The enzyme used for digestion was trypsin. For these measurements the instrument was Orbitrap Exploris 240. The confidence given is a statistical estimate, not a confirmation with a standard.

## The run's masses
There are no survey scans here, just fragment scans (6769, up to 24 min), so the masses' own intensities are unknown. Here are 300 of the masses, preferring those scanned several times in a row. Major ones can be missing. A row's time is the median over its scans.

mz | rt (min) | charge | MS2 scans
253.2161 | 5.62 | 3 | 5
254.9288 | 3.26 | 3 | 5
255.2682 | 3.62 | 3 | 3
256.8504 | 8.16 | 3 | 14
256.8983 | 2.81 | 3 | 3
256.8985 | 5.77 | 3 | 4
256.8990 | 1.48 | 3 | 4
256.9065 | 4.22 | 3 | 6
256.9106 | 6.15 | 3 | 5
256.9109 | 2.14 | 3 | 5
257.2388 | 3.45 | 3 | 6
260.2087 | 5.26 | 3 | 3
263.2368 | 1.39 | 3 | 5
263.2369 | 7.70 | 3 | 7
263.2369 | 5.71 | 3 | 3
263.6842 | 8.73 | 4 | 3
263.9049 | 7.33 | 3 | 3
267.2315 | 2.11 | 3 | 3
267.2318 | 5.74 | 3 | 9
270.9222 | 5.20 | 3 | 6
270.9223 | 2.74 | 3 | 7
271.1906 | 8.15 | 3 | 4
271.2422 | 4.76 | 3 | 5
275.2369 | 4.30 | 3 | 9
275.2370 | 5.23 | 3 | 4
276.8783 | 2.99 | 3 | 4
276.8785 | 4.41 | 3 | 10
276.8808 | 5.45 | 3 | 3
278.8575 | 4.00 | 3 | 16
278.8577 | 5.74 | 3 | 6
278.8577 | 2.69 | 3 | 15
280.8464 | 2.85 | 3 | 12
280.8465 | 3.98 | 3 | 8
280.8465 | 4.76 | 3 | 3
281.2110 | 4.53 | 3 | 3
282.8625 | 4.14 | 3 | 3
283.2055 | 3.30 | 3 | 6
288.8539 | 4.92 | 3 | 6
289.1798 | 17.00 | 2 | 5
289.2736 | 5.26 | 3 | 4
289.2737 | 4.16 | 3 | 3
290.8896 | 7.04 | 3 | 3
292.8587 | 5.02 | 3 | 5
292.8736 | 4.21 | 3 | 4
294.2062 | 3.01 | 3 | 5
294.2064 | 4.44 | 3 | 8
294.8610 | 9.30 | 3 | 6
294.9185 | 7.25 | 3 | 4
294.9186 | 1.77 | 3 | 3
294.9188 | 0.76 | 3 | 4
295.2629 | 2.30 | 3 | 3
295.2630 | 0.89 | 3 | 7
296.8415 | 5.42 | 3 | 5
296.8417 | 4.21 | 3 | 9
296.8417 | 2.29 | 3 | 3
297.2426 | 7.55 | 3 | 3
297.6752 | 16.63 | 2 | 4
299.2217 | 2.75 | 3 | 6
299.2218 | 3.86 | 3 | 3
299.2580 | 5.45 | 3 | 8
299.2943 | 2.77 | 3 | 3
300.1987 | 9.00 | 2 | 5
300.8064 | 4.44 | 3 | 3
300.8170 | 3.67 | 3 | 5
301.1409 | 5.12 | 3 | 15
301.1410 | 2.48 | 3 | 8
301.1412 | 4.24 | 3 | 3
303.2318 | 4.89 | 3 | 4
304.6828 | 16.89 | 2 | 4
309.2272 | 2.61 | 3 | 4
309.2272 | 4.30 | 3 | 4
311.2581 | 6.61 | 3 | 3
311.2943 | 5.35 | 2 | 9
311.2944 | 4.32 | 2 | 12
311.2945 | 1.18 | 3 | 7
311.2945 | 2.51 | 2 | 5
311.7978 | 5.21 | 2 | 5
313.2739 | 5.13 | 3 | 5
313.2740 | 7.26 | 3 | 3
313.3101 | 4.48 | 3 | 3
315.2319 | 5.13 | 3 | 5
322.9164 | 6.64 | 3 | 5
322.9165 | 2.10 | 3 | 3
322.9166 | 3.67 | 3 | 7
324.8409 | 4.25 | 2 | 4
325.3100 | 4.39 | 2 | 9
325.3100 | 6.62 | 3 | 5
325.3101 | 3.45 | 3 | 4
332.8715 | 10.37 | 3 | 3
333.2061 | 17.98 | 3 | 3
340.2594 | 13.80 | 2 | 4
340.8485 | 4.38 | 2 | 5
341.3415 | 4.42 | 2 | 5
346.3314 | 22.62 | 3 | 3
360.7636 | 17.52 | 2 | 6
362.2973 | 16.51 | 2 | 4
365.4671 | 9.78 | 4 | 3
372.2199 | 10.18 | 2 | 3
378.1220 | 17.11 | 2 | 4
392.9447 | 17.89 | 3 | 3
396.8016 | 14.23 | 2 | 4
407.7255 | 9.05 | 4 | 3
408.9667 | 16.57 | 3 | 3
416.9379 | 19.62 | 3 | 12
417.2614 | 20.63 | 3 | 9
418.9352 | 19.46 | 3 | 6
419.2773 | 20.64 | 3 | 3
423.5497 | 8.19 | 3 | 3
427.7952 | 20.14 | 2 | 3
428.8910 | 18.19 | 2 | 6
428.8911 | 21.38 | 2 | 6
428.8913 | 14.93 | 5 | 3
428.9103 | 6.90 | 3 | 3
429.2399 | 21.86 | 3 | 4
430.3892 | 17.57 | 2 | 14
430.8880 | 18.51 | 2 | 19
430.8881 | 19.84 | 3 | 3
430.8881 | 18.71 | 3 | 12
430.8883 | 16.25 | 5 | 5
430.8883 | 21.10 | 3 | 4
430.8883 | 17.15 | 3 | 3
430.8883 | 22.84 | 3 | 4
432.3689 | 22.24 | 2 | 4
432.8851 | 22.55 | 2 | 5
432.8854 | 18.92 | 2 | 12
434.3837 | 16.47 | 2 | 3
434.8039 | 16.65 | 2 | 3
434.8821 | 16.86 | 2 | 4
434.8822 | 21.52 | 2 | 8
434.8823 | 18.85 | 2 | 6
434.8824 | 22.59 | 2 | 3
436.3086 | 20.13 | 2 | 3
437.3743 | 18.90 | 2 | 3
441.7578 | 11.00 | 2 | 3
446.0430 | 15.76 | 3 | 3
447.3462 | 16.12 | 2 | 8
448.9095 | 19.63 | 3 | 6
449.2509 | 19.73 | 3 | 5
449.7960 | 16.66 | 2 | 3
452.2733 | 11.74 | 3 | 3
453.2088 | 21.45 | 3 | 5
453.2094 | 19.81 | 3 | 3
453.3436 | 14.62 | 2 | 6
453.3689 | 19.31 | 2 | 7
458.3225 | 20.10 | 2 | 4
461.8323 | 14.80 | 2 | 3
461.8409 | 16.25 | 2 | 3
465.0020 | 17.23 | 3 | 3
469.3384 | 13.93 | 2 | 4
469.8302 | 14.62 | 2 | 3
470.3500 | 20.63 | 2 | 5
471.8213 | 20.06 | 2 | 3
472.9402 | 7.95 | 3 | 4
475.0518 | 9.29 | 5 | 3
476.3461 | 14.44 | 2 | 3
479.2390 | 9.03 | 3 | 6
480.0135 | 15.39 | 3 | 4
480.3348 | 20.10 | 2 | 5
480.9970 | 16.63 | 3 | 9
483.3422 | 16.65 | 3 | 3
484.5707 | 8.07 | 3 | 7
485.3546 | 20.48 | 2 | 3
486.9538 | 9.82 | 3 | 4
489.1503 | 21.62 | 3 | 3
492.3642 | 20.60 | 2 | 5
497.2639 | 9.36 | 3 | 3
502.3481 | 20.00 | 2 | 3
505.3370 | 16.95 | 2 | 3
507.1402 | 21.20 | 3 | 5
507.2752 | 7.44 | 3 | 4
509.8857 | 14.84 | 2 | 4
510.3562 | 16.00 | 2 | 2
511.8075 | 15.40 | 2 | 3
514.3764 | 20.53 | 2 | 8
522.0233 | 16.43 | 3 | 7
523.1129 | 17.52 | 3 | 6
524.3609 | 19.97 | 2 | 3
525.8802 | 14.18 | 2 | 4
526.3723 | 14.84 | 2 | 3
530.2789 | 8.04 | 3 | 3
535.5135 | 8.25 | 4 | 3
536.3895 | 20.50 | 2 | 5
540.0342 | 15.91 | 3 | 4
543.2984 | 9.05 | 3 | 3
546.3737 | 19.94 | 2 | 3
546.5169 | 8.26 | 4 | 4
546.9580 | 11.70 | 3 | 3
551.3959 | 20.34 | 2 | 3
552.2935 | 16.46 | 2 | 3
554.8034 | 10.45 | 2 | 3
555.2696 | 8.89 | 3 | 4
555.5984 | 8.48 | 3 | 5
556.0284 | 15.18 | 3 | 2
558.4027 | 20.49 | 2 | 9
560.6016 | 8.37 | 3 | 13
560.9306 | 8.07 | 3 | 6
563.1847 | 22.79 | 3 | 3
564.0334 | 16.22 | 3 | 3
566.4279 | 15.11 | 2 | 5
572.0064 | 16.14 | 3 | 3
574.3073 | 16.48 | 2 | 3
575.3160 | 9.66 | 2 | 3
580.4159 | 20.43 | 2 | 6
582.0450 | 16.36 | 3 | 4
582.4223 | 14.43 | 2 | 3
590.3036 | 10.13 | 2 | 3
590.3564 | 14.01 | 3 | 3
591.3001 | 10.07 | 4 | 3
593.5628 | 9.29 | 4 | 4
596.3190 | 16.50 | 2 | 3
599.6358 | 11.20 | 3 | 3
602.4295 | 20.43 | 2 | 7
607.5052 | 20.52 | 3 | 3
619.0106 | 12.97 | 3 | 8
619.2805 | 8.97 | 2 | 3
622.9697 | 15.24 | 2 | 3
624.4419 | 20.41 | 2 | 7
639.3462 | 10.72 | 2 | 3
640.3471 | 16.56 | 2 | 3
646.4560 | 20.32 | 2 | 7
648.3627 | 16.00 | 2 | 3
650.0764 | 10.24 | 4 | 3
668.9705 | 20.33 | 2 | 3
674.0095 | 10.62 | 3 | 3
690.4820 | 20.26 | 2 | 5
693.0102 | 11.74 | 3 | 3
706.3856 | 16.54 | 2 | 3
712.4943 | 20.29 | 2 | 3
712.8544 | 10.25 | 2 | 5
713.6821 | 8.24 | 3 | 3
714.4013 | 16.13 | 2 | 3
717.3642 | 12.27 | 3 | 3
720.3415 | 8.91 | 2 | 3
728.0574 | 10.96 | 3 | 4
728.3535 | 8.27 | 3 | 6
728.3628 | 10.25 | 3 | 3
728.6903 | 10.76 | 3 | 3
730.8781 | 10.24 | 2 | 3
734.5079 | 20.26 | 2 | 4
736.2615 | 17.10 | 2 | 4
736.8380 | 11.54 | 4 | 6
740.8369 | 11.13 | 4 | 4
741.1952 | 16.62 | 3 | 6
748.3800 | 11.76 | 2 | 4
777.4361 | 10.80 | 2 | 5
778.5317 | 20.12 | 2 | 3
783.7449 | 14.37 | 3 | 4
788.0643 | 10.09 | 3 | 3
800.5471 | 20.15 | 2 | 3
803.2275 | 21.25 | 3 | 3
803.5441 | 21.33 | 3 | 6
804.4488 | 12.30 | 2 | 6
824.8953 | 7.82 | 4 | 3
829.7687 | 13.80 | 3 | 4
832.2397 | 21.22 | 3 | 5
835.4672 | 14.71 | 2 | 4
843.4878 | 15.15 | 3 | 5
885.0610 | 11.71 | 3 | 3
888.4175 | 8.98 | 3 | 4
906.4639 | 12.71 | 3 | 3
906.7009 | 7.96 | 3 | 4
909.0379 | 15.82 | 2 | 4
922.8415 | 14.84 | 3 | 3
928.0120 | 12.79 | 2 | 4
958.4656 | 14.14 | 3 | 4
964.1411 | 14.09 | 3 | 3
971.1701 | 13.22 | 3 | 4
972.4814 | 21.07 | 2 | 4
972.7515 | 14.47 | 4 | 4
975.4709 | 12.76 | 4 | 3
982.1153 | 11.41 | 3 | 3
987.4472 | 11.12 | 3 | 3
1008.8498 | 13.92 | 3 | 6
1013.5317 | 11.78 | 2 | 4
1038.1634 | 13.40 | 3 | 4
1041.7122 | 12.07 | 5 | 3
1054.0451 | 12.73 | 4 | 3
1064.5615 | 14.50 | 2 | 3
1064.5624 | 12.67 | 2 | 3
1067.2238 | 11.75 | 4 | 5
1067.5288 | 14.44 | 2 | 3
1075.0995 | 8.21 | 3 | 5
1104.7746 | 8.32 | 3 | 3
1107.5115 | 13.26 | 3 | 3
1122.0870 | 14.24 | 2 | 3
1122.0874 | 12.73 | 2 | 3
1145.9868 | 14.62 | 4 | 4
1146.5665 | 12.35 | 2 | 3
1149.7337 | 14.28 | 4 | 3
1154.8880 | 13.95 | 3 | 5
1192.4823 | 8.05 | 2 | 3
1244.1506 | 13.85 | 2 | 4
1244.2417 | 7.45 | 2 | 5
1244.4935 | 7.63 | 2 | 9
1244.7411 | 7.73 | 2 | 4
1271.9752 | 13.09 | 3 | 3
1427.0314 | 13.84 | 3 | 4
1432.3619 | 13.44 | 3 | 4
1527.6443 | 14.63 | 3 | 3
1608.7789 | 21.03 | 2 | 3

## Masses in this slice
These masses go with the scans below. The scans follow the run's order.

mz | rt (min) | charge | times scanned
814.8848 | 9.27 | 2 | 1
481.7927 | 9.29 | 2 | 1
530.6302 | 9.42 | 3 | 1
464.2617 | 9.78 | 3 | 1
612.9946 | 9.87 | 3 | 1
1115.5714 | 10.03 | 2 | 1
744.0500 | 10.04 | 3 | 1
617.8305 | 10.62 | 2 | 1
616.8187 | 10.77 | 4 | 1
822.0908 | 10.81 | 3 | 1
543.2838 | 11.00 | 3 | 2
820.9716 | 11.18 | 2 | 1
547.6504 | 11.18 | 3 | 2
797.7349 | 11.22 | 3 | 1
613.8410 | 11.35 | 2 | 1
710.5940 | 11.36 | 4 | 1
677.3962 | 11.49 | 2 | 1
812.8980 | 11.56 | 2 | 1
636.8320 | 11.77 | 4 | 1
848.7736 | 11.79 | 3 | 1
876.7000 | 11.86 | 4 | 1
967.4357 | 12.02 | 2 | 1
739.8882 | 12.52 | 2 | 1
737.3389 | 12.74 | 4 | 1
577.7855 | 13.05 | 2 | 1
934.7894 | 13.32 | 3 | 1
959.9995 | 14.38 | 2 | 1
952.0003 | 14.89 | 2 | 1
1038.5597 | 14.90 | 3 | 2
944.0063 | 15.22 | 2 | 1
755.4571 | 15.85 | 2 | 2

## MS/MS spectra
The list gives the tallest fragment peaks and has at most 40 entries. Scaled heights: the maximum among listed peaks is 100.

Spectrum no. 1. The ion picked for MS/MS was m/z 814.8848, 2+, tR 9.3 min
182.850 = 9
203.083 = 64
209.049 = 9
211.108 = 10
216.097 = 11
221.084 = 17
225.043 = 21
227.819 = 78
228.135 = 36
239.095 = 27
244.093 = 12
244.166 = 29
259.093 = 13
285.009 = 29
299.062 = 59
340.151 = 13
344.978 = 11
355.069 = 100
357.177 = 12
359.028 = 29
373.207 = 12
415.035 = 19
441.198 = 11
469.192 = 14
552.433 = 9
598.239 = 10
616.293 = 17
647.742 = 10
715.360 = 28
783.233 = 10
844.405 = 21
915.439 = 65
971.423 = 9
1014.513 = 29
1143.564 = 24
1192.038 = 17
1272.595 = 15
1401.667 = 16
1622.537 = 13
Fragment matches: 244.166 (y2 +PK); 373.207 (y3 +E); 616.293 (y5 +NE); 715.360 (y6 +V); 844.405 (y7 +E); 915.439 (y8 +A); 1014.513 (y9 +V); 1143.564 (y10 +E); 1272.595 (y11 +E); 228.135 (b2 +LN); 357.177 (b3 +E); 211.108 (b2-NH3); 340.151 (b3-NH3); 469.192 (b4-NH3); 598.239 (b5-NH3)
Proposed peptide: LNEEEVAEVNEEPK
Assignment confidence: 0.99
Close rivals: n/a

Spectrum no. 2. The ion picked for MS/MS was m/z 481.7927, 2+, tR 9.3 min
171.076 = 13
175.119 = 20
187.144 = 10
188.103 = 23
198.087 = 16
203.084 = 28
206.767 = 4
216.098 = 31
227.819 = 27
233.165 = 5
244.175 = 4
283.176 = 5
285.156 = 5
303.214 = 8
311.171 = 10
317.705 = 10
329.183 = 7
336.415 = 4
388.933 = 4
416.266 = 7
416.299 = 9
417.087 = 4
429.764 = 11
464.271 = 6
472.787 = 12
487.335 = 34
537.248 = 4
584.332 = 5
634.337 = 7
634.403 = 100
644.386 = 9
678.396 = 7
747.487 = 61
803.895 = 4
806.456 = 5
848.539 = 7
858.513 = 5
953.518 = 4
Fragment matches: 175.119 (y1 +R); 303.214 (y2 +K); 416.299 (y3 +I); 487.335 (y4 +A); 634.403 (y5 +F); 317.705 (y5^2); 747.487 (y6 +L); 848.539 (y7 +T); 216.098 (b2 +NT); 329.183 (b3 +L); 198.087 (b2-H2O); 311.171 (b3-H2O); 188.103 (a2); 472.787 (precursor-H2O^2)
Proposed peptide: NTLFAIKR
Assignment confidence: 0.99
Close rivals: n/a

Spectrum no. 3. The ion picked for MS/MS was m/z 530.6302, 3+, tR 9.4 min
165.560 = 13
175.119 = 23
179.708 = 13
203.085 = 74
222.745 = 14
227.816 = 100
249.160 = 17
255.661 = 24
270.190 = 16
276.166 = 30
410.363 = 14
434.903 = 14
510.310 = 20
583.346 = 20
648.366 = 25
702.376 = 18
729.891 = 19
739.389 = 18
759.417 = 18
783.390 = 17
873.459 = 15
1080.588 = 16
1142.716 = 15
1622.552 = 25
Fragment matches: 175.119 (y1 +R); 510.310 (y4 +HVV); 255.661 (y4^2); 583.346 (y10^2); 1080.588 (b10)
Proposed peptide: [-17.0265]-QALETRPSTLHVVR
Assignment confidence: 0.60
Close rivals: anything else (confidence 0.40)

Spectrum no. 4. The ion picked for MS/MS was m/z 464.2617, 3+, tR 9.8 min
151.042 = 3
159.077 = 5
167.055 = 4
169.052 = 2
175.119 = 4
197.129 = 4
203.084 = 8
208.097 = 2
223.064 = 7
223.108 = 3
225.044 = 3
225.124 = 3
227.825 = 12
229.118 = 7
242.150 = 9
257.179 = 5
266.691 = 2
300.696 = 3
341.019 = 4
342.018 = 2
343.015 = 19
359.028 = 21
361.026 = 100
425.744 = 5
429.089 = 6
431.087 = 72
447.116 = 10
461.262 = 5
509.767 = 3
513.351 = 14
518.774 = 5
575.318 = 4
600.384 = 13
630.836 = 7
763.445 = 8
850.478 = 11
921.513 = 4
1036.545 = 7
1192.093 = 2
Fragment matches: 175.119 (y1 +R); 513.351 (y4 +PIK); 257.179 (y4^2); 600.384 (y5 +S); 300.696 (y5^2); 763.445 (y6 +Y); 850.478 (y7 +S); 425.744 (y7^2); 921.513 (y8 +A); 461.262 (y8^2); 1036.545 (y9 +D); 518.774 (y9^2); 575.318 (y10^2 +L); 242.150 (b2 +LQ); 509.767 (y9-H2O^2); 630.836 (y11-NH3^2); 225.124 (b2-NH3)
Proposed peptide: LQLDASYSPIKR
Assignment confidence: 0.99
Close rivals: n/a

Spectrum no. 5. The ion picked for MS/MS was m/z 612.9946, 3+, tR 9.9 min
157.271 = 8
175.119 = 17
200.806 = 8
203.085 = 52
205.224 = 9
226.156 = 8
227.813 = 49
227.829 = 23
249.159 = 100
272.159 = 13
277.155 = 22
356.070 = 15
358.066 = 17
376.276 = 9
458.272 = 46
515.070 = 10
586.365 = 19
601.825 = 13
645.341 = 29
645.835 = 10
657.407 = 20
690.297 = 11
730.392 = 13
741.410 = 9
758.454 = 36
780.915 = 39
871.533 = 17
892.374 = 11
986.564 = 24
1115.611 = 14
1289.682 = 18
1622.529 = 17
Fragment matches: 175.119 (y1 +R); 458.272 (y4 +PSV); 586.365 (y5 +K); 657.407 (y6 +A); 758.454 (y7 +T); 871.533 (y8 +I); 986.564 (y9 +D); 1115.611 (y10 +E); 601.825 (y11^2 +S); 1289.682 (y12 +S); 645.341 (y12^2); 730.392 (y14^2 +GL); 780.915 (y15^2 +T); 277.155 (b2 +YI); 249.159 (a2); 226.156 (internal KP); 272.159 (internal ITG)
Proposed peptide: YITGLSSEDITAKPSVR
Assignment confidence: 0.99
Close rivals: n/a

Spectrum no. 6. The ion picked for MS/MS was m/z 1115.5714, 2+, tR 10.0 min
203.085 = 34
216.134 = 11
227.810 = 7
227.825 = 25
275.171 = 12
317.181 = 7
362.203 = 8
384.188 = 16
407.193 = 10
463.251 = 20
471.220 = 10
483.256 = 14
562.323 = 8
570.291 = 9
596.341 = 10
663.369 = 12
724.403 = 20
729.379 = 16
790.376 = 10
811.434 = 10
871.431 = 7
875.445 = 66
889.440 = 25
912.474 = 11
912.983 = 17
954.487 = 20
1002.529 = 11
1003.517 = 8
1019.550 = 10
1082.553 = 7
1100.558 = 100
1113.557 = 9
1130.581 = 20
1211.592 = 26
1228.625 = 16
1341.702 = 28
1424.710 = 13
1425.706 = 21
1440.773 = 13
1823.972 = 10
Fragment matches: 275.171 (y2 +KQ); 362.203 (y3 +S); 463.251 (y4 +T); 562.323 (y5 +V); 663.369 (y6 +T); 875.445 (y8 +PD); 1003.517 (y9 +Q); 1100.558 (y10 +P); 1228.625 (y11 +Q); 1341.702 (y12 +L); 1440.773 (y13 +V); 1823.972 (y17); 912.474 (y17^2); 407.193 (b4); 790.376 (b8); 889.440 (b9 +V); 1002.529 (b10 +L); 1130.581 (b11 +Q); 1082.553 (y10-H2O); 1211.592 (y11-NH3); 203.085 (b2-H2O); 871.431 (b9-H2O); 1113.557 (b11-NH3); 216.134 (internal SK); 317.181 (internal TSK); 384.188 (internal PTGQ); 483.256 (internal PTGQV); 596.341 (internal PTGQVL); 912.983 (y17^2 iso1)
Proposed peptide: YGVSPTGQVLQPQPDTVTSKQ
Assignment confidence: 0.99
Close rivals: n/a

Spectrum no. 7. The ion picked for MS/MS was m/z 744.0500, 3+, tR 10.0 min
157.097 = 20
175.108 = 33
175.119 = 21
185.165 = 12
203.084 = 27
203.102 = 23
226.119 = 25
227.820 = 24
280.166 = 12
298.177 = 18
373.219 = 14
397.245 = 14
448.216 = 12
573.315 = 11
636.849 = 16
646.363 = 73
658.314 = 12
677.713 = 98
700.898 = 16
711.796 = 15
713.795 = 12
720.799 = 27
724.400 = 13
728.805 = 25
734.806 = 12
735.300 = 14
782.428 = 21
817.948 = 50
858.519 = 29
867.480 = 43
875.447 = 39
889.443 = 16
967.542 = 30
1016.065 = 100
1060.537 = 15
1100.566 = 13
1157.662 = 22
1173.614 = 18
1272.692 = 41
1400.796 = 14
The same neutral mass as scan 6, in a different charge state and at about the same time. The peaks in common include scan 6's b9, y8 and y10.
Fragment matches: 875.447 (y8); 1100.566 (y10 +PQ); 889.443 (b9); 203.084 (b2-H2O)
Proposed peptide: YGVSPTGQVLQPQPDTVTSKQ
Assignment confidence: 0.60
Close rivals: anything else (confidence 0.40)

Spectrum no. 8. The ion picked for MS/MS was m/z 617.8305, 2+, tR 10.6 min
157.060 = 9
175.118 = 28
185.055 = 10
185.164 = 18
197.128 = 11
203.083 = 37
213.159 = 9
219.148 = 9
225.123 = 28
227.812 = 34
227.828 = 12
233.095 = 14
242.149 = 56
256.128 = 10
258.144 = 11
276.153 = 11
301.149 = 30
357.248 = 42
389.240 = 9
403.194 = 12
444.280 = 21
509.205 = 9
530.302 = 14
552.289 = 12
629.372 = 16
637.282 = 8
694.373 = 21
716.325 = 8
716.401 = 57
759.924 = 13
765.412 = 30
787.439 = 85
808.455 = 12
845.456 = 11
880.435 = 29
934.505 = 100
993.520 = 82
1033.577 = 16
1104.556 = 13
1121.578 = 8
Fragment matches: 175.118 (y1 +R); 530.302 (y4 +NQL); 629.372 (y5 +V); 716.401 (y6 +S); 787.439 (y7 +A); 934.505 (y8 +F); 1033.577 (y9 +V); 301.149 (b3 +SNV); 185.055 (b2-NH3); 258.144 (internal ASV)
Proposed peptide: SNVFASVNQLR
Assignment confidence: 0.99
Close rivals: n/a

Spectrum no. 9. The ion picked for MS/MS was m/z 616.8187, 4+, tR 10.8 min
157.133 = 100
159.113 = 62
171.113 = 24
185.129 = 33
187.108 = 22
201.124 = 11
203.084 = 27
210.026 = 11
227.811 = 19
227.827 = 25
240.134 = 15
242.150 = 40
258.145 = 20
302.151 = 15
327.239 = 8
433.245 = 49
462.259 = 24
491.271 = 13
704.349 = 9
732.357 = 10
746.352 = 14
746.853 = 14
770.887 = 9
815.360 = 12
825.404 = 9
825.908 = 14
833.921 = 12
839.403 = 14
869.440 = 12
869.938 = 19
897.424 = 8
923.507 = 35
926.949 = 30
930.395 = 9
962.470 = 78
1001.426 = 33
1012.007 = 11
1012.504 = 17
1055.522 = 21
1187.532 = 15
Fragment matches: 433.245 (y4); 923.507 (y9); 462.259 (y9^2); 833.921 (y16^2); 869.440 (y17^2 +A); 926.949 (y18^2 +D); 962.470 (y19^2 +A); 1012.007 (y20^2 +V); 1055.522 (y21^2 +S); 185.129 (b2 +AL); 242.150 (b3 +G); 825.404 (y16-NH3^2); 157.133 (a2); 159.113 (internal SV-CO); 171.113 (internal LG); 187.108 (internal SV); 201.124 (internal LS); 240.134 (internal GLS-H2O); 258.145 (internal GLS); 302.151 (internal PGF); 491.271 (internal PAKGH); 825.908 (y16-NH3^2 iso1); 869.938 (y17^2 iso1); 1012.504 (y20^2 iso1)
Proposed peptide: ALGLSVADAQAARDSDPAKGHPGFL
Assignment confidence: 0.90
Close rivals: n/a

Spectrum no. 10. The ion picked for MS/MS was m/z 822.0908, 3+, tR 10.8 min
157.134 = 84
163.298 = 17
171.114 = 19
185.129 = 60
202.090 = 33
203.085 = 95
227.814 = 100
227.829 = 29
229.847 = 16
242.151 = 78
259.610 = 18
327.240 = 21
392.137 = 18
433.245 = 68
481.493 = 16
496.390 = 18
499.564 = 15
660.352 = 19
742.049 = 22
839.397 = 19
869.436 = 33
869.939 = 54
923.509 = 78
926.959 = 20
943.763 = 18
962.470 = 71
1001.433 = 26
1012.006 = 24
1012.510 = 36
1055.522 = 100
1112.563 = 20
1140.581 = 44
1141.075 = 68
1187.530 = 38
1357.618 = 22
The same neutral mass as scan 9, at another charge and at about the same time. Shared peaks include scan 9's b3, y4, y9, y17^2, y18^2, y19^2, y20^2 and y21^2.
Fragment matches: 433.245 (y4); 923.509 (y9); 869.436 (y17^2); 926.959 (y18^2 +D); 962.470 (y19^2 +A); 1012.006 (y20^2 +V); 1055.522 (y21^2 +S); 1140.581 (y23^2 +GL); 185.129 (b2 +AL); 242.151 (b3 +G); 157.134 (a2); 171.114 (internal LG); 869.939 (y17^2 iso1); 1012.510 (y20^2 iso1); 1141.075 (y23^2 iso1)
Proposed peptide: ALGLSVADAQAARDSDPAKGHPGFL
Assignment confidence: 0.90
Close rivals: n/a

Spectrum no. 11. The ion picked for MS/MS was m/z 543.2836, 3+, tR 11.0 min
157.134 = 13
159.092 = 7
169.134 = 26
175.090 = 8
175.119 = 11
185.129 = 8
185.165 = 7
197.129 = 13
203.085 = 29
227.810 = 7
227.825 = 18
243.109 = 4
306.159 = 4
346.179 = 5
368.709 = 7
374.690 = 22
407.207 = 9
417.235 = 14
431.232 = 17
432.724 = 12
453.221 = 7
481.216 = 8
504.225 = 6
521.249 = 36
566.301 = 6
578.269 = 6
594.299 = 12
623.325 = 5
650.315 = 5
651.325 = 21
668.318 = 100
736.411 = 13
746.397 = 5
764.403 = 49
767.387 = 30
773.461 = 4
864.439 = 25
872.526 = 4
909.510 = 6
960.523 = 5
Fragment matches: 175.119 (y1 +R); 306.159 (y2 +M); 407.207 (y3 +T); 521.249 (y4 +N); 668.318 (y5 +F); 767.387 (y6 +V); 864.439 (y7 +P); 432.724 (y7^2); 243.109 (b3 +GGQ); 481.216 (b5 +TH); 594.299 (b6 +I); 651.325 (b7 +G); 764.403 (b8 +L); 431.232 (b9^2 +P); 960.523 (b10 +V); 504.225 (y4-NH3); 746.397 (b8-H2O); 453.221 (a5); 566.301 (a6); 623.325 (a7); 736.411 (a8); 169.134 (internal PV-CO); 197.129 (internal PV)
Proposed peptide: GGQTHIGLPVFNTMR
Assignment confidence: 0.99
Close rivals: n/a

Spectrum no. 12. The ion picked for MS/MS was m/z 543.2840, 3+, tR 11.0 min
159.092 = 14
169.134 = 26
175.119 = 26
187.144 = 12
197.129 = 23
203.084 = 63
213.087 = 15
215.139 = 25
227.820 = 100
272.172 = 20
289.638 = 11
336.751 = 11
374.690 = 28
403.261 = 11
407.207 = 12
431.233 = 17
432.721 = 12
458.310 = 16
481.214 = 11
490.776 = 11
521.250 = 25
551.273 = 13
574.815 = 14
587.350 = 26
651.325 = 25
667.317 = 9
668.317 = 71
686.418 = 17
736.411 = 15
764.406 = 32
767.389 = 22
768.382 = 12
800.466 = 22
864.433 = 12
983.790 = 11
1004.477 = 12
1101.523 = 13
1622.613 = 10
Same precursor as scan 11 and at about the same time. Recurring here: that scan's b9^2, y1, y3, y4, y5, y6, y7 and y7^2.
Fragment matches: 175.119 (y1 +R); 407.207 (y3 +TM); 521.250 (y4 +N); 668.317 (y5 +F); 767.389 (y6 +V); 864.433 (y7 +P); 432.721 (y7^2); 481.214 (b5); 651.325 (b7 +IG); 764.406 (b8 +L); 431.233 (b9^2 +P); 736.411 (a8)
Proposed peptide: GGQTHIGLPVFNTMR
Assignment confidence: 0.99
Close rivals: n/a

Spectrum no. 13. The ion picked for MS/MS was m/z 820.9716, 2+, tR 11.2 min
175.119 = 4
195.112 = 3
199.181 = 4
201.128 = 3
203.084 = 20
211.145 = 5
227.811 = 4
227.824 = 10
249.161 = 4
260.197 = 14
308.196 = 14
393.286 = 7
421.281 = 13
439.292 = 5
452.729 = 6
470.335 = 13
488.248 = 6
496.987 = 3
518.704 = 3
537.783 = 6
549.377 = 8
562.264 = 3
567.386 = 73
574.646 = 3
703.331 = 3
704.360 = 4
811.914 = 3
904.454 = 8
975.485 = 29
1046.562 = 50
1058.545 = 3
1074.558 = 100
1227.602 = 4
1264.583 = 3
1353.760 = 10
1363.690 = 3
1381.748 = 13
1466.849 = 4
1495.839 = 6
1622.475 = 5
Fragment matches: 260.197 (y2 +LK); 470.335 (y4 +PL); 567.386 (y5 +P); 904.454 (b7); 452.729 (b7^2); 975.485 (b8 +A); 488.248 (b8^2); 1074.558 (b9 +V); 537.783 (b9^2); 1381.748 (b12 +PPL); 1046.562 (a9); 1353.760 (a12); 195.112 (internal PP); 211.145 (internal PL); 308.196 (internal PPL); 421.281 (internal PPLL)
Proposed peptide: RVEINYEAVPPLLK
Assignment confidence: 0.90
Close rivals: n/a

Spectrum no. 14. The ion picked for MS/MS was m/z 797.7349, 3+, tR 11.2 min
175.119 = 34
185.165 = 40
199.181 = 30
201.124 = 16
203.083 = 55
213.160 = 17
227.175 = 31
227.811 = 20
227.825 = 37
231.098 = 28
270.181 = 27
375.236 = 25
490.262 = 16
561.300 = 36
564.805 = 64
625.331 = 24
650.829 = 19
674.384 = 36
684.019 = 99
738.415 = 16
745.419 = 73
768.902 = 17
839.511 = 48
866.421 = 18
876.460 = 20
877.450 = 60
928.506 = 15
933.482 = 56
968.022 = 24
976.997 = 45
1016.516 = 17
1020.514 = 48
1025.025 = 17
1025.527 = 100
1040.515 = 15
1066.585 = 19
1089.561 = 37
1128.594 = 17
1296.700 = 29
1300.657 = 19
Fragment matches: 175.119 (y1 +R); 375.236 (y3 +SL); 490.262 (y4 +D); 561.300 (y5 +A); 674.384 (y6 +I); 745.419 (y7 +A); 876.460 (y8 +M); 933.482 (y9 +G); 1020.514 (y10 +S); 201.124 (b2 +LS); 1300.657 (b13); 650.829 (b13^2)
Proposed peptide: LSSGLRINSAADDASGMAIADSLR
Assignment confidence: 0.99
Close rivals: n/a

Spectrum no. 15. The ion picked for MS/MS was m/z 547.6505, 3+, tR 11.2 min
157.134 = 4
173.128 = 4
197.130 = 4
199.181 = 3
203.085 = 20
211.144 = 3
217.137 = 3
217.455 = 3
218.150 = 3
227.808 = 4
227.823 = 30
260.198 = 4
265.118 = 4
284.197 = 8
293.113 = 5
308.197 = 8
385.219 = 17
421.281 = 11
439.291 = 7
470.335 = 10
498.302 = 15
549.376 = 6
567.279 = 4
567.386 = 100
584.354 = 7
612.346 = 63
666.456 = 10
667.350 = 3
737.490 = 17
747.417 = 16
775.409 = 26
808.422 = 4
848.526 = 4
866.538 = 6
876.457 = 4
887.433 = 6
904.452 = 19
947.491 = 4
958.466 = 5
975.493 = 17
Same neutral mass as scan 13, at another charge and at about the same time. Recurring here: that scan's b7, b8, y2, y4 and y5.
Fragment matches: 260.198 (y2 +LK); 470.335 (y4 +PL); 567.386 (y5 +P); 284.197 (y5^2); 666.456 (y6 +V); 737.490 (y7 +A); 866.538 (y8 +E); 385.219 (b3 +RVE); 498.302 (b4 +I); 612.346 (b5 +N); 775.409 (b6 +Y); 904.452 (b7 +E); 975.493 (b8 +A); 848.526 (y8-H2O); 887.433 (b7-NH3); 958.466 (b8-NH3); 584.354 (a5); 747.417 (a6); 876.457 (a7); 947.491 (a8); 197.130 (internal VP); 211.144 (internal PL); 265.118 (internal YE-CO); 293.113 (internal YE); 308.197 (internal PPL); 421.281 (internal PPLL)
Proposed peptide: RVEINYEAVPPLLK
Assignment confidence: 0.99
Close rivals: n/a

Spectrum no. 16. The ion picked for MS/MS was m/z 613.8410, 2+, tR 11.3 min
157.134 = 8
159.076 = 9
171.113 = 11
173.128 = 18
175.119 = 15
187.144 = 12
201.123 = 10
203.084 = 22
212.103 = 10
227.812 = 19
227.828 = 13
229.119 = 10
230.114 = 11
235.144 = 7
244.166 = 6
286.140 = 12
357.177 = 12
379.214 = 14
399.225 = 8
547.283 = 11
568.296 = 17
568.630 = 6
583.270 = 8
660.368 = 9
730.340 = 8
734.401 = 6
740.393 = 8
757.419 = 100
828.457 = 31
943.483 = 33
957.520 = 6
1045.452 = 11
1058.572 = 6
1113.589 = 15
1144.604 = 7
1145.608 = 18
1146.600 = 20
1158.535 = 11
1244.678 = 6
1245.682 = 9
Fragment matches: 175.119 (y1 +R); 547.283 (y5); 660.368 (y6 +L); 757.419 (y7 +P); 379.214 (y7^2); 828.457 (y8 +A); 943.483 (y9 +D); 1113.589 (y11 +GL); 171.113 (b2 +LG); 399.225 (b4 +LD); 740.393 (y7-NH3); 173.128 (internal SI-CO); 201.123 (internal SI); 229.119 (internal LD); 286.140 (internal GLD); 357.177 (internal GLDA)
Proposed peptide: LGLDAPLGSIDR
Assignment confidence: 0.99
Close rivals: n/a
Looks chimeric with: ATGALAAKIDEAFGSYEK (3+, m/z 614.65): 230.114 (b3); 583.270 (y5); 730.340 (y6); 1045.452 (y9); 1158.535 (y10)

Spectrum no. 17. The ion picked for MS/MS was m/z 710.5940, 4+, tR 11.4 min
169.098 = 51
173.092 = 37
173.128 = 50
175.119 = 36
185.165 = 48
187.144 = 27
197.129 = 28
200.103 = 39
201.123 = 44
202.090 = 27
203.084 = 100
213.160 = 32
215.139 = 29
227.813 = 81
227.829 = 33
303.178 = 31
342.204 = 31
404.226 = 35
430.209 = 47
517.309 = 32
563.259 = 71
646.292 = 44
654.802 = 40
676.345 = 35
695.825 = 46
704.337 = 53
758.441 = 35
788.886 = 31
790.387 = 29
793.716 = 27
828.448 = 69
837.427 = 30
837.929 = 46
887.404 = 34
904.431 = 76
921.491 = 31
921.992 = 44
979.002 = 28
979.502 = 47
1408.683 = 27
Fragment matches: 175.119 (y1 +R); 563.259 (y4 +EQM); 676.345 (y5 +L); 790.387 (y6 +N); 904.431 (y7 +N); 654.802 (b12^2); 704.337 (b13^2 +V); 887.404 (y7-NH3); 646.292 (b12-NH3^2); 695.825 (b13-NH3^2); 342.204 (internal LLD); 430.209 (internal PAFN)
Proposed peptide: QLLDHAGEHSYGVPAFNVNNLEQMR
Assignment confidence: 0.90
Close rivals: n/a

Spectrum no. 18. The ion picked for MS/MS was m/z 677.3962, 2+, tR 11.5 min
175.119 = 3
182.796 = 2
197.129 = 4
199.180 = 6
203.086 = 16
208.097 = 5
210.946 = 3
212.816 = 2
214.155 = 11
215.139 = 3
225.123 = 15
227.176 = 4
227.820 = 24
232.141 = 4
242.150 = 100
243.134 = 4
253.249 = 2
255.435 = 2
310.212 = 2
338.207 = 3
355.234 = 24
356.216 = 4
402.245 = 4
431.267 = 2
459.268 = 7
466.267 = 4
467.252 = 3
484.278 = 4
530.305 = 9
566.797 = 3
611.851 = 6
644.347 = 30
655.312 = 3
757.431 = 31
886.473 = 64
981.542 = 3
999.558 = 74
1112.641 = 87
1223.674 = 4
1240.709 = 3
Fragment matches: 175.119 (y1 +R); 232.141 (y2 +G); 402.245 (y4 +GI); 459.268 (y5 +G); 530.305 (y6 +A); 644.347 (y7 +N); 757.431 (y8 +I); 886.473 (y9 +E); 999.558 (y10 +I); 1112.641 (y11 +I); 1240.709 (y12 +Q); 242.150 (b2 +IQ); 355.234 (b3 +I); 981.542 (y10-H2O); 1223.674 (y12-NH3); 611.851 (y12-H2O^2); 225.123 (b2-NH3); 338.207 (b3-NH3); 214.155 (a2); 199.180 (internal II-CO); 215.139 (internal IE-CO); 227.176 (internal II); 243.134 (internal IE); 356.216 (internal IIE); 484.278 (internal QIIE)
Proposed peptide: IQIIEINAGGIGR
Assignment confidence: 0.99
Close rivals: n/a

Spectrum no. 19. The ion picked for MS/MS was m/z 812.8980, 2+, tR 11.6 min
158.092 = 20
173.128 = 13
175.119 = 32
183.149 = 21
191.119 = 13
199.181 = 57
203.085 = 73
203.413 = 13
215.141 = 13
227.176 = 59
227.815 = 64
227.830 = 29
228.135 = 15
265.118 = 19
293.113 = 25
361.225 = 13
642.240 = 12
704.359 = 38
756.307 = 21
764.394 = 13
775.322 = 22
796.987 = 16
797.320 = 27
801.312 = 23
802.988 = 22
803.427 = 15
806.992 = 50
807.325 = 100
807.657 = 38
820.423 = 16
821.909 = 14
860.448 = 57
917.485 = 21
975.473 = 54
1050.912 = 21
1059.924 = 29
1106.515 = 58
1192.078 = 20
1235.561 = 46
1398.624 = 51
Fragment matches: 175.119 (y1 +R); 704.359 (y6); 803.427 (y7 +V); 860.448 (y8 +G); 975.473 (y9 +D); 1106.515 (y10 +M); 1235.561 (y11 +E); 1398.624 (y12 +Y); 227.176 (b2 +IL); 158.092 (y1-NH3); 199.181 (a2)
Proposed peptide: ILYEMDGVSEELAR
Assignment confidence: 0.99
Close rivals: n/a

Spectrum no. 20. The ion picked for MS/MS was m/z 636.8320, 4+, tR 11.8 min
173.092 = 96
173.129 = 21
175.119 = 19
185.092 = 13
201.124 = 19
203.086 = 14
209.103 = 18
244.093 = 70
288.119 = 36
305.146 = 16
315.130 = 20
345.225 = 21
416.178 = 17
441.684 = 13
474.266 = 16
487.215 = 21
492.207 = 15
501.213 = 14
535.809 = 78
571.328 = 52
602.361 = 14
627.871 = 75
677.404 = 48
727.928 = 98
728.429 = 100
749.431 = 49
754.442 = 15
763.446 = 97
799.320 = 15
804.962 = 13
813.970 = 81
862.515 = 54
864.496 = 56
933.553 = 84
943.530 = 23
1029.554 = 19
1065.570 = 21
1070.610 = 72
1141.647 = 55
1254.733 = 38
Fragment matches: 175.119 (y1 +R); 345.225 (y3 +GL); 474.266 (y4 +E); 602.361 (y5 +K); 749.431 (y6 +F); 862.515 (y7 +I); 933.553 (y8 +A); 1070.610 (y9 +H); 535.809 (y9^2); 1141.647 (y10 +A); 571.328 (y10^2); 1254.733 (y11 +L); 627.871 (y11^2); 677.404 (y12^2 +V); 727.928 (y13^2 +T); 763.446 (y14^2 +A); 813.970 (y15^2 +T); 864.496 (y16^2 +T); 943.530 (y18^2 +GT); 1029.554 (y20^2 +GD); 173.092 (b2 +TA); 288.119 (b3 +D); 416.178 (b4 +Q); 487.215 (b5 +A); 754.442 (y14-H2O^2); 804.962 (y15-H2O^2); 799.320 (b9-H2O); 173.129 (internal TV-CO); 201.124 (internal TV); 209.103 (internal AH); 244.093 (internal DQ); 315.130 (internal ADQ); 728.429 (y13^2 iso1)
Proposed peptide: TADQAGDGTTTATVLAHAIFKEGLR
Assignment confidence: 0.99
Close rivals: n/a

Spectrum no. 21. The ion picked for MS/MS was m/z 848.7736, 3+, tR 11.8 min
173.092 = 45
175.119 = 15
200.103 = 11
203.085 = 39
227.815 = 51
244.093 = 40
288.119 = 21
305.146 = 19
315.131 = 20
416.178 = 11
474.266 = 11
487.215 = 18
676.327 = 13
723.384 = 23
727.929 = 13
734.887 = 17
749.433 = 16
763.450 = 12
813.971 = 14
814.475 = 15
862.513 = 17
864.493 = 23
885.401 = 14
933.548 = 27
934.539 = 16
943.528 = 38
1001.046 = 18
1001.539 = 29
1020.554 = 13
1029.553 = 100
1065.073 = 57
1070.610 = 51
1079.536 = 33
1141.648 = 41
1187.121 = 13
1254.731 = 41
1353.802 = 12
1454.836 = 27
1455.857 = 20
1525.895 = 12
The same neutral mass as scan 20, at another charge and at about the same time. Shared peaks include that scan's y10, y11, y13^2, y14^2, y15^2, y16^2, y18^2 and y20^2.
Fragment matches: 175.119 (y1 +R); 474.266 (y4 +EGL); 749.433 (y6 +FK); 862.513 (y7 +I); 933.548 (y8 +A); 1070.610 (y9 +H); 1141.648 (y10 +A); 1254.731 (y11 +L); 1353.802 (y12 +V); 1454.836 (y13 +T); 727.929 (y13^2); 1525.895 (y14 +A); 763.450 (y14^2); 813.971 (y15^2 +T); 864.493 (y16^2 +T); 943.528 (y18^2 +GT); 1001.046 (y19^2 +D); 1029.553 (y20^2 +G); 1065.073 (y21^2 +A); 173.092 (b2 +TA); 288.119 (b3 +D); 416.178 (b4 +Q); 487.215 (b5 +A); 1020.554 (y20-H2O^2); 200.103 (internal QA); 244.093 (internal DQ); 315.131 (internal ADQ); 814.475 (y15^2 iso1); 1001.539 (y19^2 iso1)
Proposed peptide: TADQAGDGTTTATVLAHAIFKEGLR
Assignment confidence: 0.99
Close rivals: n/a

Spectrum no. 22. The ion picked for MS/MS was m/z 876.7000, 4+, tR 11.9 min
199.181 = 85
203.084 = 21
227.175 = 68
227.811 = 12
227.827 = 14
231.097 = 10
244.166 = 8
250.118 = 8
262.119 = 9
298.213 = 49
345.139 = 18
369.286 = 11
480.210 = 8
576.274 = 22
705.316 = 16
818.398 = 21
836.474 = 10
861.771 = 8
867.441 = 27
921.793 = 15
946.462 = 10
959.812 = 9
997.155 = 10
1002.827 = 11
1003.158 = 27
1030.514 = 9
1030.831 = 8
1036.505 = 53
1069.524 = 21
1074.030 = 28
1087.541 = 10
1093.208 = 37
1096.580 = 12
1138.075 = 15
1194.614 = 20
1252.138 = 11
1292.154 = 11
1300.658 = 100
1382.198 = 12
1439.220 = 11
Fragment matches: 576.274 (y5); 705.316 (y6 +E); 818.398 (y7 +L); 946.462 (y8 +Q); 1074.030 (y18^2); 1138.075 (y19^2 +K); 1194.614 (y20^2 +L); 1252.138 (y21^2 +D); 1300.658 (y22^2 +P); 867.441 (y22^3); 1382.198 (y23^2 +Y); 921.793 (y23^3); 1439.220 (y24^2 +N); 959.812 (y24^3); 1002.827 (y25^3 +E); 1036.505 (y26^3 +T); 1069.524 (y27^3 +V); 1093.208 (y28^3 +A); 227.175 (b2 +LL); 298.213 (b3 +A); 1292.154 (y22-NH3^2); 199.181 (a2); 231.097 (internal TE); 345.139 (internal TEN); 1003.158 (y25^3 iso1)
Proposed peptide: LLAVTENYPDLKANEQFRDLQVQLEGTENR
Assignment confidence: 0.99
Close rivals: n/a

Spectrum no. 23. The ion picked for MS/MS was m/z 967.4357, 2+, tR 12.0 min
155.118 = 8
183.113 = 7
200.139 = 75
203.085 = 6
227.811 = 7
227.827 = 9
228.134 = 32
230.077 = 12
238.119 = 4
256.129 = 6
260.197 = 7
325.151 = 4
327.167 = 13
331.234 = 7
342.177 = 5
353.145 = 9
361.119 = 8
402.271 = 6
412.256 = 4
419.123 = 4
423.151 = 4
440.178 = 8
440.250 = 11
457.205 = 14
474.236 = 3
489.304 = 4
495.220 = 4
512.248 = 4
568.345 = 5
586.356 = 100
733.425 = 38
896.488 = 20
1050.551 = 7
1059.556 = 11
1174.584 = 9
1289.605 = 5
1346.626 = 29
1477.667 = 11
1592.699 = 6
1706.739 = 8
Fragment matches: 260.197 (y2 +LK); 331.234 (y3 +A); 402.271 (y4 +A); 489.304 (y5 +S); 586.356 (y6 +P); 733.425 (y7 +F); 896.488 (y8 +Y); 1059.556 (y9 +Y); 1174.584 (y10 +D); 1289.605 (y11 +D); 1346.626 (y12 +G); 1477.667 (y13 +M); 1592.699 (y14 +D); 1706.739 (y15 +N); 228.134 (b2 +NI); 342.177 (b3 +N); 457.205 (b4 +D); 568.345 (y6-H2O); 325.151 (b3-NH3); 440.178 (b4-NH3); 200.139 (a2); 230.077 (internal ND); 238.119 (internal PSA-H2O); 256.129 (internal PSA); 327.167 (internal PSAA); 361.119 (internal NDM); 419.123 (internal DMGD); 440.250 (internal PSAAL)
Proposed peptide: NINDMGDDYYFPSAALK
Assignment confidence: 0.99
Close rivals: n/a

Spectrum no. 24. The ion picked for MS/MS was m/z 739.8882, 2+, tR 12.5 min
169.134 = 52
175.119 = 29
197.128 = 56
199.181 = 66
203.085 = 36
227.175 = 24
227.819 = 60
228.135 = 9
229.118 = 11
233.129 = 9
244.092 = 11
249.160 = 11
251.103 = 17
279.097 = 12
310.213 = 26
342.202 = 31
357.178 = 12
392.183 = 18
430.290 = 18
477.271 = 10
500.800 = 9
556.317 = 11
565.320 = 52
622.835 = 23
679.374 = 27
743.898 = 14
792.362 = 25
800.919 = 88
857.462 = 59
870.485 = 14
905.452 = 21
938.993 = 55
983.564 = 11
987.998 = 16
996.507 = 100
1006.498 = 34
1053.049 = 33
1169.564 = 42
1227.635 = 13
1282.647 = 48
Fragment matches: 792.362 (y6); 905.452 (y7 +L); 1006.498 (y8 +T); 1169.564 (y9 +Y); 1282.647 (y10 +I); 197.128 (b2 +PV); 310.213 (b3 +I); 556.317 (b5-H2O); 169.134 (a2); 477.271 (internal VIYT)
Proposed peptide: PVIYTLGYSYRF
Assignment confidence: 0.90
Close rivals: n/a

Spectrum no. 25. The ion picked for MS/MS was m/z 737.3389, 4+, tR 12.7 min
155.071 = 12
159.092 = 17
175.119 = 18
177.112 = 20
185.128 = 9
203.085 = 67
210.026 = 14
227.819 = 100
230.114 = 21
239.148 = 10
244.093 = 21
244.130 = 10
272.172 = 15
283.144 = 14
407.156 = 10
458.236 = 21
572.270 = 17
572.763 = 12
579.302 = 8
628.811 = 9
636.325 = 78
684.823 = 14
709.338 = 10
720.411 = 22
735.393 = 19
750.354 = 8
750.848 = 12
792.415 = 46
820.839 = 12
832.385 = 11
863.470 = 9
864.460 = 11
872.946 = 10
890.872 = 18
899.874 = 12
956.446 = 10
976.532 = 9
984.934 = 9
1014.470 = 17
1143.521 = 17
Fragment matches: 175.119 (y1 +R); 458.236 (y4 +PGE); 572.270 (y5 +N); 709.338 (y6 +H); 1014.470 (y9 +GFT); 1143.521 (y10 +E); 628.811 (y11^2 +I); 750.354 (y13^2 +DQ); 230.114 (b2 +TQ); 956.446 (b8-H2O); 407.156 (internal YDQ); 159.092 (imm W)
Proposed peptide: TQVDKDWTYFYDQIEGFTHNPGER
Assignment confidence: 0.90
Close rivals: n/a

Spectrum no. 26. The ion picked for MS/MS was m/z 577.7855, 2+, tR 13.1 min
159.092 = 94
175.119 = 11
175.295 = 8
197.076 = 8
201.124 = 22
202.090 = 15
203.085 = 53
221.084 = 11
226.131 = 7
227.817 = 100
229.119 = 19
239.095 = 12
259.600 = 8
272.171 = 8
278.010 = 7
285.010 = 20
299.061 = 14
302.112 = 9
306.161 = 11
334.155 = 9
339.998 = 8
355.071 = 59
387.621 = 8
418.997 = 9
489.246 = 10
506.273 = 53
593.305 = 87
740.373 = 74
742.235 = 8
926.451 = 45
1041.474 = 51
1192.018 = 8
Fragment matches: 175.119 (y1 +R); 506.273 (y4 +PFS); 593.305 (y5 +S); 740.373 (y6 +F); 926.451 (y7 +W); 1041.474 (y8 +D); 229.119 (b2 +ID); 489.246 (y4-NH3); 201.124 (a2); 302.112 (internal DW); 306.161 (internal WF-CO); 334.155 (internal WF); 159.092 (imm W)
Proposed peptide: IDWFSPFSR
Assignment confidence: 0.99
Close rivals: n/a

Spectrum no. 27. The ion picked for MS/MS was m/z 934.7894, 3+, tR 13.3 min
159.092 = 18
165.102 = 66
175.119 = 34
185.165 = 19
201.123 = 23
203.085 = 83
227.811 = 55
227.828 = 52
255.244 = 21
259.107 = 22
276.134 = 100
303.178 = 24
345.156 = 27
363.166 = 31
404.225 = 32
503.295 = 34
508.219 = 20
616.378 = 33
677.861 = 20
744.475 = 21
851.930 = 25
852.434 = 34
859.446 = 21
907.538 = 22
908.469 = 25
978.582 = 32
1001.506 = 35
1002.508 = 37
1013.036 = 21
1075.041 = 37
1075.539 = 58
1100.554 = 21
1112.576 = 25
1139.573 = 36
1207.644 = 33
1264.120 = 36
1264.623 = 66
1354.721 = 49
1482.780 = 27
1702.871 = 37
Fragment matches: 175.119 (y1 +R); 303.178 (y3 +GA); 404.225 (y4 +T); 503.295 (y5 +V); 616.378 (y6 +L); 744.475 (y7 +K); 907.538 (y8 +Y); 978.582 (y9 +A); 1207.644 (y11 +ND); 1354.721 (y12 +F); 677.861 (y12^2); 1482.780 (y13 +Q); 1702.871 (y15 +GY); 851.930 (y15^2); 908.469 (y16^2 +L); 1001.506 (y18^2 +GE); 1075.041 (y19^2 +F); 1264.120 (y23^2); 276.134 (b2 +FQ); 363.166 (b3 +S); 259.107 (b2-NH3); 345.156 (b3-H2O); 508.219 (b4-H2O); 201.123 (internal VT); 852.434 (y15^2 iso1); 1075.539 (y19^2 iso1); 1264.623 (y23^2 iso1)
Proposed peptide: FQSYGAFGELGYQFNDAYKLVTGAR
Assignment confidence: 0.99
Close rivals: n/a

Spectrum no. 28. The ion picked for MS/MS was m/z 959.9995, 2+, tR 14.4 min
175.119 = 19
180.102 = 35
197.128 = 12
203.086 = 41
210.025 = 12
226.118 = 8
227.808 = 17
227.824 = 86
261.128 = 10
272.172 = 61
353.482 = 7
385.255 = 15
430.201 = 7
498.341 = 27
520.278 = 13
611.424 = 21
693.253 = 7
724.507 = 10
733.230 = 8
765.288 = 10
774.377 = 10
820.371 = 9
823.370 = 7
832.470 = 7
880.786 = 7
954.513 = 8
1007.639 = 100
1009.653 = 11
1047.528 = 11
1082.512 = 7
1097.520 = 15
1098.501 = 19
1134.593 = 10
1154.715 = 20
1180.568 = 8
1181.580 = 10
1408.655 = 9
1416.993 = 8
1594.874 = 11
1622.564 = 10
Fragment matches: 175.119 (y1 +R); 272.172 (y2 +P); 385.255 (y3 +I); 498.341 (y4 +L); 611.424 (y5 +I); 724.507 (y6 +L); 1007.639 (y8 +PW); 1154.715 (y9 +F); 261.128 (b2 +LM[+15.9949]); 765.288 (b6); 1594.874 (y13-CH4SO); 197.128 (b2-CH4SO)
Proposed peptide: LM[+15.9949]NDM[+15.9949]QFPWLILIPR
Assignment confidence: 0.99
Close rivals: n/a

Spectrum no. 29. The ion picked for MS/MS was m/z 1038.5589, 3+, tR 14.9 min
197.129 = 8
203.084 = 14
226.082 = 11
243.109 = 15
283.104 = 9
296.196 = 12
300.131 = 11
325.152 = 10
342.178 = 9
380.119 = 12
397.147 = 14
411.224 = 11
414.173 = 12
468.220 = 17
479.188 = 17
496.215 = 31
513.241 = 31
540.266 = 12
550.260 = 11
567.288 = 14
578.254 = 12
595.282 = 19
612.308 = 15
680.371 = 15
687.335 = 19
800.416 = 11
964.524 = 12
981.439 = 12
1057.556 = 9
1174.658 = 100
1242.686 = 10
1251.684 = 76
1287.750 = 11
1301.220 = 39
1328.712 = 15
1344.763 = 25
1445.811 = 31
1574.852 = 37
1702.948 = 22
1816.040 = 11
Fragment matches: 680.371 (y6); 964.524 (y9 +NAV); 1174.658 (y11 +PL); 1287.750 (y12 +L); 1344.763 (y13 +G); 1445.811 (y14 +T); 1574.852 (y15 +E); 1702.948 (y16 +K); 1816.040 (y17 +L); 1251.684 (y23^2); 1301.220 (y24^2 +V); 300.131 (b3 +GNQ); 414.173 (b4 +N); 513.241 (b5 +V); 612.308 (b6 +V); 1242.686 (y23-H2O^2); 283.104 (b3-NH3); 397.147 (b4-NH3); 496.215 (b5-NH3); 595.282 (b6-NH3); 197.129 (internal VP); 243.109 (internal NQ); 296.196 (internal VVP); 342.178 (internal QNV); 411.224 (internal PVVD); 540.266 (internal PVVDE); 687.335 (internal PVVDEF)
Proposed peptide: GNQNVVPVVDEFLKETGLPLNAVFSTLGR
Assignment confidence: 0.90
Close rivals: n/a

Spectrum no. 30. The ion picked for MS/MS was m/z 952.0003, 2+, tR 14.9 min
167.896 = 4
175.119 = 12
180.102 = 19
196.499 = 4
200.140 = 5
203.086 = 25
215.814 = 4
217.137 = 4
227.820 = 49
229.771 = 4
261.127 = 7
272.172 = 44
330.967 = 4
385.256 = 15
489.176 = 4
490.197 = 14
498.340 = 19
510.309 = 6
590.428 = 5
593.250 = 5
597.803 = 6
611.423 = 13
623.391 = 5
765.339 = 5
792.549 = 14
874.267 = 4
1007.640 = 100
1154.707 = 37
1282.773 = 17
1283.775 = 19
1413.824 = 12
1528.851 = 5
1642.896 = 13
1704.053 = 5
Compared with scan 28, this peptide measures about 16.00 Da lighter. Shared peaks include that scan's b2, y1, y2, y3, y4, y5, y8 and y9.
Fragment matches: 175.119 (y1 +R); 272.172 (y2 +P); 385.256 (y3 +I); 498.340 (y4 +L); 611.423 (y5 +I); 1007.640 (y8 +PWL); 1154.707 (y9 +F); 1282.773 (y10 +Q); 1413.824 (y11 +M); 1528.851 (y12 +D); 1642.896 (y13 +N); 261.127 (b2 +LM[+15.9949]); 490.197 (b4 +ND); 489.176 (internal NDMQ); 510.309 (internal PWLI); 623.391 (internal PWLIL); 1283.775 (y10 iso1)
Proposed peptide: LM[+15.9949]NDMQFPWLILIPR
Assignment confidence: 0.99
Close rivals: n/a

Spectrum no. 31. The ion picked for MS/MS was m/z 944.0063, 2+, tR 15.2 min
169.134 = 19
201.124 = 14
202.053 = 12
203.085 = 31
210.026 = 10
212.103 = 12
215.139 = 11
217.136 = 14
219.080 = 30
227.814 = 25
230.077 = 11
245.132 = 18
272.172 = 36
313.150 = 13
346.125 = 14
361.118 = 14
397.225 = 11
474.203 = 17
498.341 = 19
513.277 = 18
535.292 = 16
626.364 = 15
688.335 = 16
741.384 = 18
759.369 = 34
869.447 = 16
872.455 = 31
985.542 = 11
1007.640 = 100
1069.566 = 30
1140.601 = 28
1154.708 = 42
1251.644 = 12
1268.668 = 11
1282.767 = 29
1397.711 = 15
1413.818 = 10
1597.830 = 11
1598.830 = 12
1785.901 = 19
Compared with scan 30, the neutral mass is about 15.99 Da lighter. Recurring here: that scan's y2, y4, y8, y9, y10 and y11. Moved by the same mass: that scan's b2 to 245.132, b4 to 474.203.
Fragment matches: 272.172 (y2 +PR); 498.341 (y4 +LI); 1007.640 (y8); 1154.708 (y9 +F); 1282.767 (y10 +Q); 1413.818 (y11 +M); 245.132 (b2 +LM); 474.203 (b4 +ND); 1597.830 (b13-H2O); 217.136 (a2); 361.118 (internal MND); 397.225 (internal PWL); 1598.830 (b13-H2O iso1)
Proposed peptide: LMNDMQFPWLILIPR
Assignment confidence: 0.99
Close rivals: n/a

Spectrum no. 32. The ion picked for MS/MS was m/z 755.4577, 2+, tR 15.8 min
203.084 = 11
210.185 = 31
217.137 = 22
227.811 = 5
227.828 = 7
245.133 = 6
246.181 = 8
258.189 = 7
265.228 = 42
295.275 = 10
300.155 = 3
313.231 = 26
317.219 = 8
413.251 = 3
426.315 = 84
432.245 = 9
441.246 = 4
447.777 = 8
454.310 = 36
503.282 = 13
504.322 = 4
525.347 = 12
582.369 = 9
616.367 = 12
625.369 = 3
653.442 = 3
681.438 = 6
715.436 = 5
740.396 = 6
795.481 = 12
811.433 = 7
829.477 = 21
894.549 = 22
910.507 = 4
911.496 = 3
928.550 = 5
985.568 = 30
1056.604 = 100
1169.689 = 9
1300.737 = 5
Fragment matches: no ion series assigned
Proposed peptide: not identified

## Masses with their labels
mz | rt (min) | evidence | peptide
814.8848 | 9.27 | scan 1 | LNEEEVAEVNEEPK
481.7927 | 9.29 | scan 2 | NTLFAIKR
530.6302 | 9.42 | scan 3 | [-17.0265]-QALETRPSTLHVVR (uncertain)
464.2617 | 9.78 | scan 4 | LQLDASYSPIKR
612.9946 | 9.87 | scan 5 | YITGLSSEDITAKPSVR
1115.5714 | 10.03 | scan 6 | YGVSPTGQVLQPQPDTVTSKQ
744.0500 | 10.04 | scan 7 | YGVSPTGQVLQPQPDTVTSKQ (uncertain)
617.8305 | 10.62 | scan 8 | SNVFASVNQLR
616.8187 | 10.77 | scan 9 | ALGLSVADAQAARDSDPAKGHPGFL
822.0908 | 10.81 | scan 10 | ALGLSVADAQAARDSDPAKGHPGFL
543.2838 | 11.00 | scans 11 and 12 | GGQTHIGLPVFNTMR
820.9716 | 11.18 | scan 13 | RVEINYEAVPPLLK
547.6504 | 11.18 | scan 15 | RVEINYEAVPPLLK
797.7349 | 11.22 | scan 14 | LSSGLRINSAADDASGMAIADSLR
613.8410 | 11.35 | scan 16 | LGLDAPLGSIDR
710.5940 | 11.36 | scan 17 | QLLDHAGEHSYGVPAFNVNNLEQMR
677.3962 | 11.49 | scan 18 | IQIIEINAGGIGR
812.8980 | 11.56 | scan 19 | ILYEMDGVSEELAR
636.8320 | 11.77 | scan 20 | TADQAGDGTTTATVLAHAIFKEGLR
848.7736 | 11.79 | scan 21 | TADQAGDGTTTATVLAHAIFKEGLR
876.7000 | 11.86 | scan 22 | LLAVTENYPDLKANEQFRDLQVQLEGTENR
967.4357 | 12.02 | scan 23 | NINDMGDDYYFPSAALK
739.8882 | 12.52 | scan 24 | PVIYTLGYSYRF
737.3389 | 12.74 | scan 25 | TQVDKDWTYFYDQIEGFTHNPGER
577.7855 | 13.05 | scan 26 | IDWFSPFSR
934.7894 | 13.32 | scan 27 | FQSYGAFGELGYQFNDAYKLVTGAR
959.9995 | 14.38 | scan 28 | LM[+15.9949]NDM[+15.9949]QFPWLILIPR
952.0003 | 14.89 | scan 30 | LM[+15.9949]NDMQFPWLILIPR
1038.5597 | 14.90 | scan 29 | GNQNVVPVVDEFLKETGLPLNAVFSTLGR
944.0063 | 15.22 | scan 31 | LMNDMQFPWLILIPR
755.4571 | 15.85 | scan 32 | no label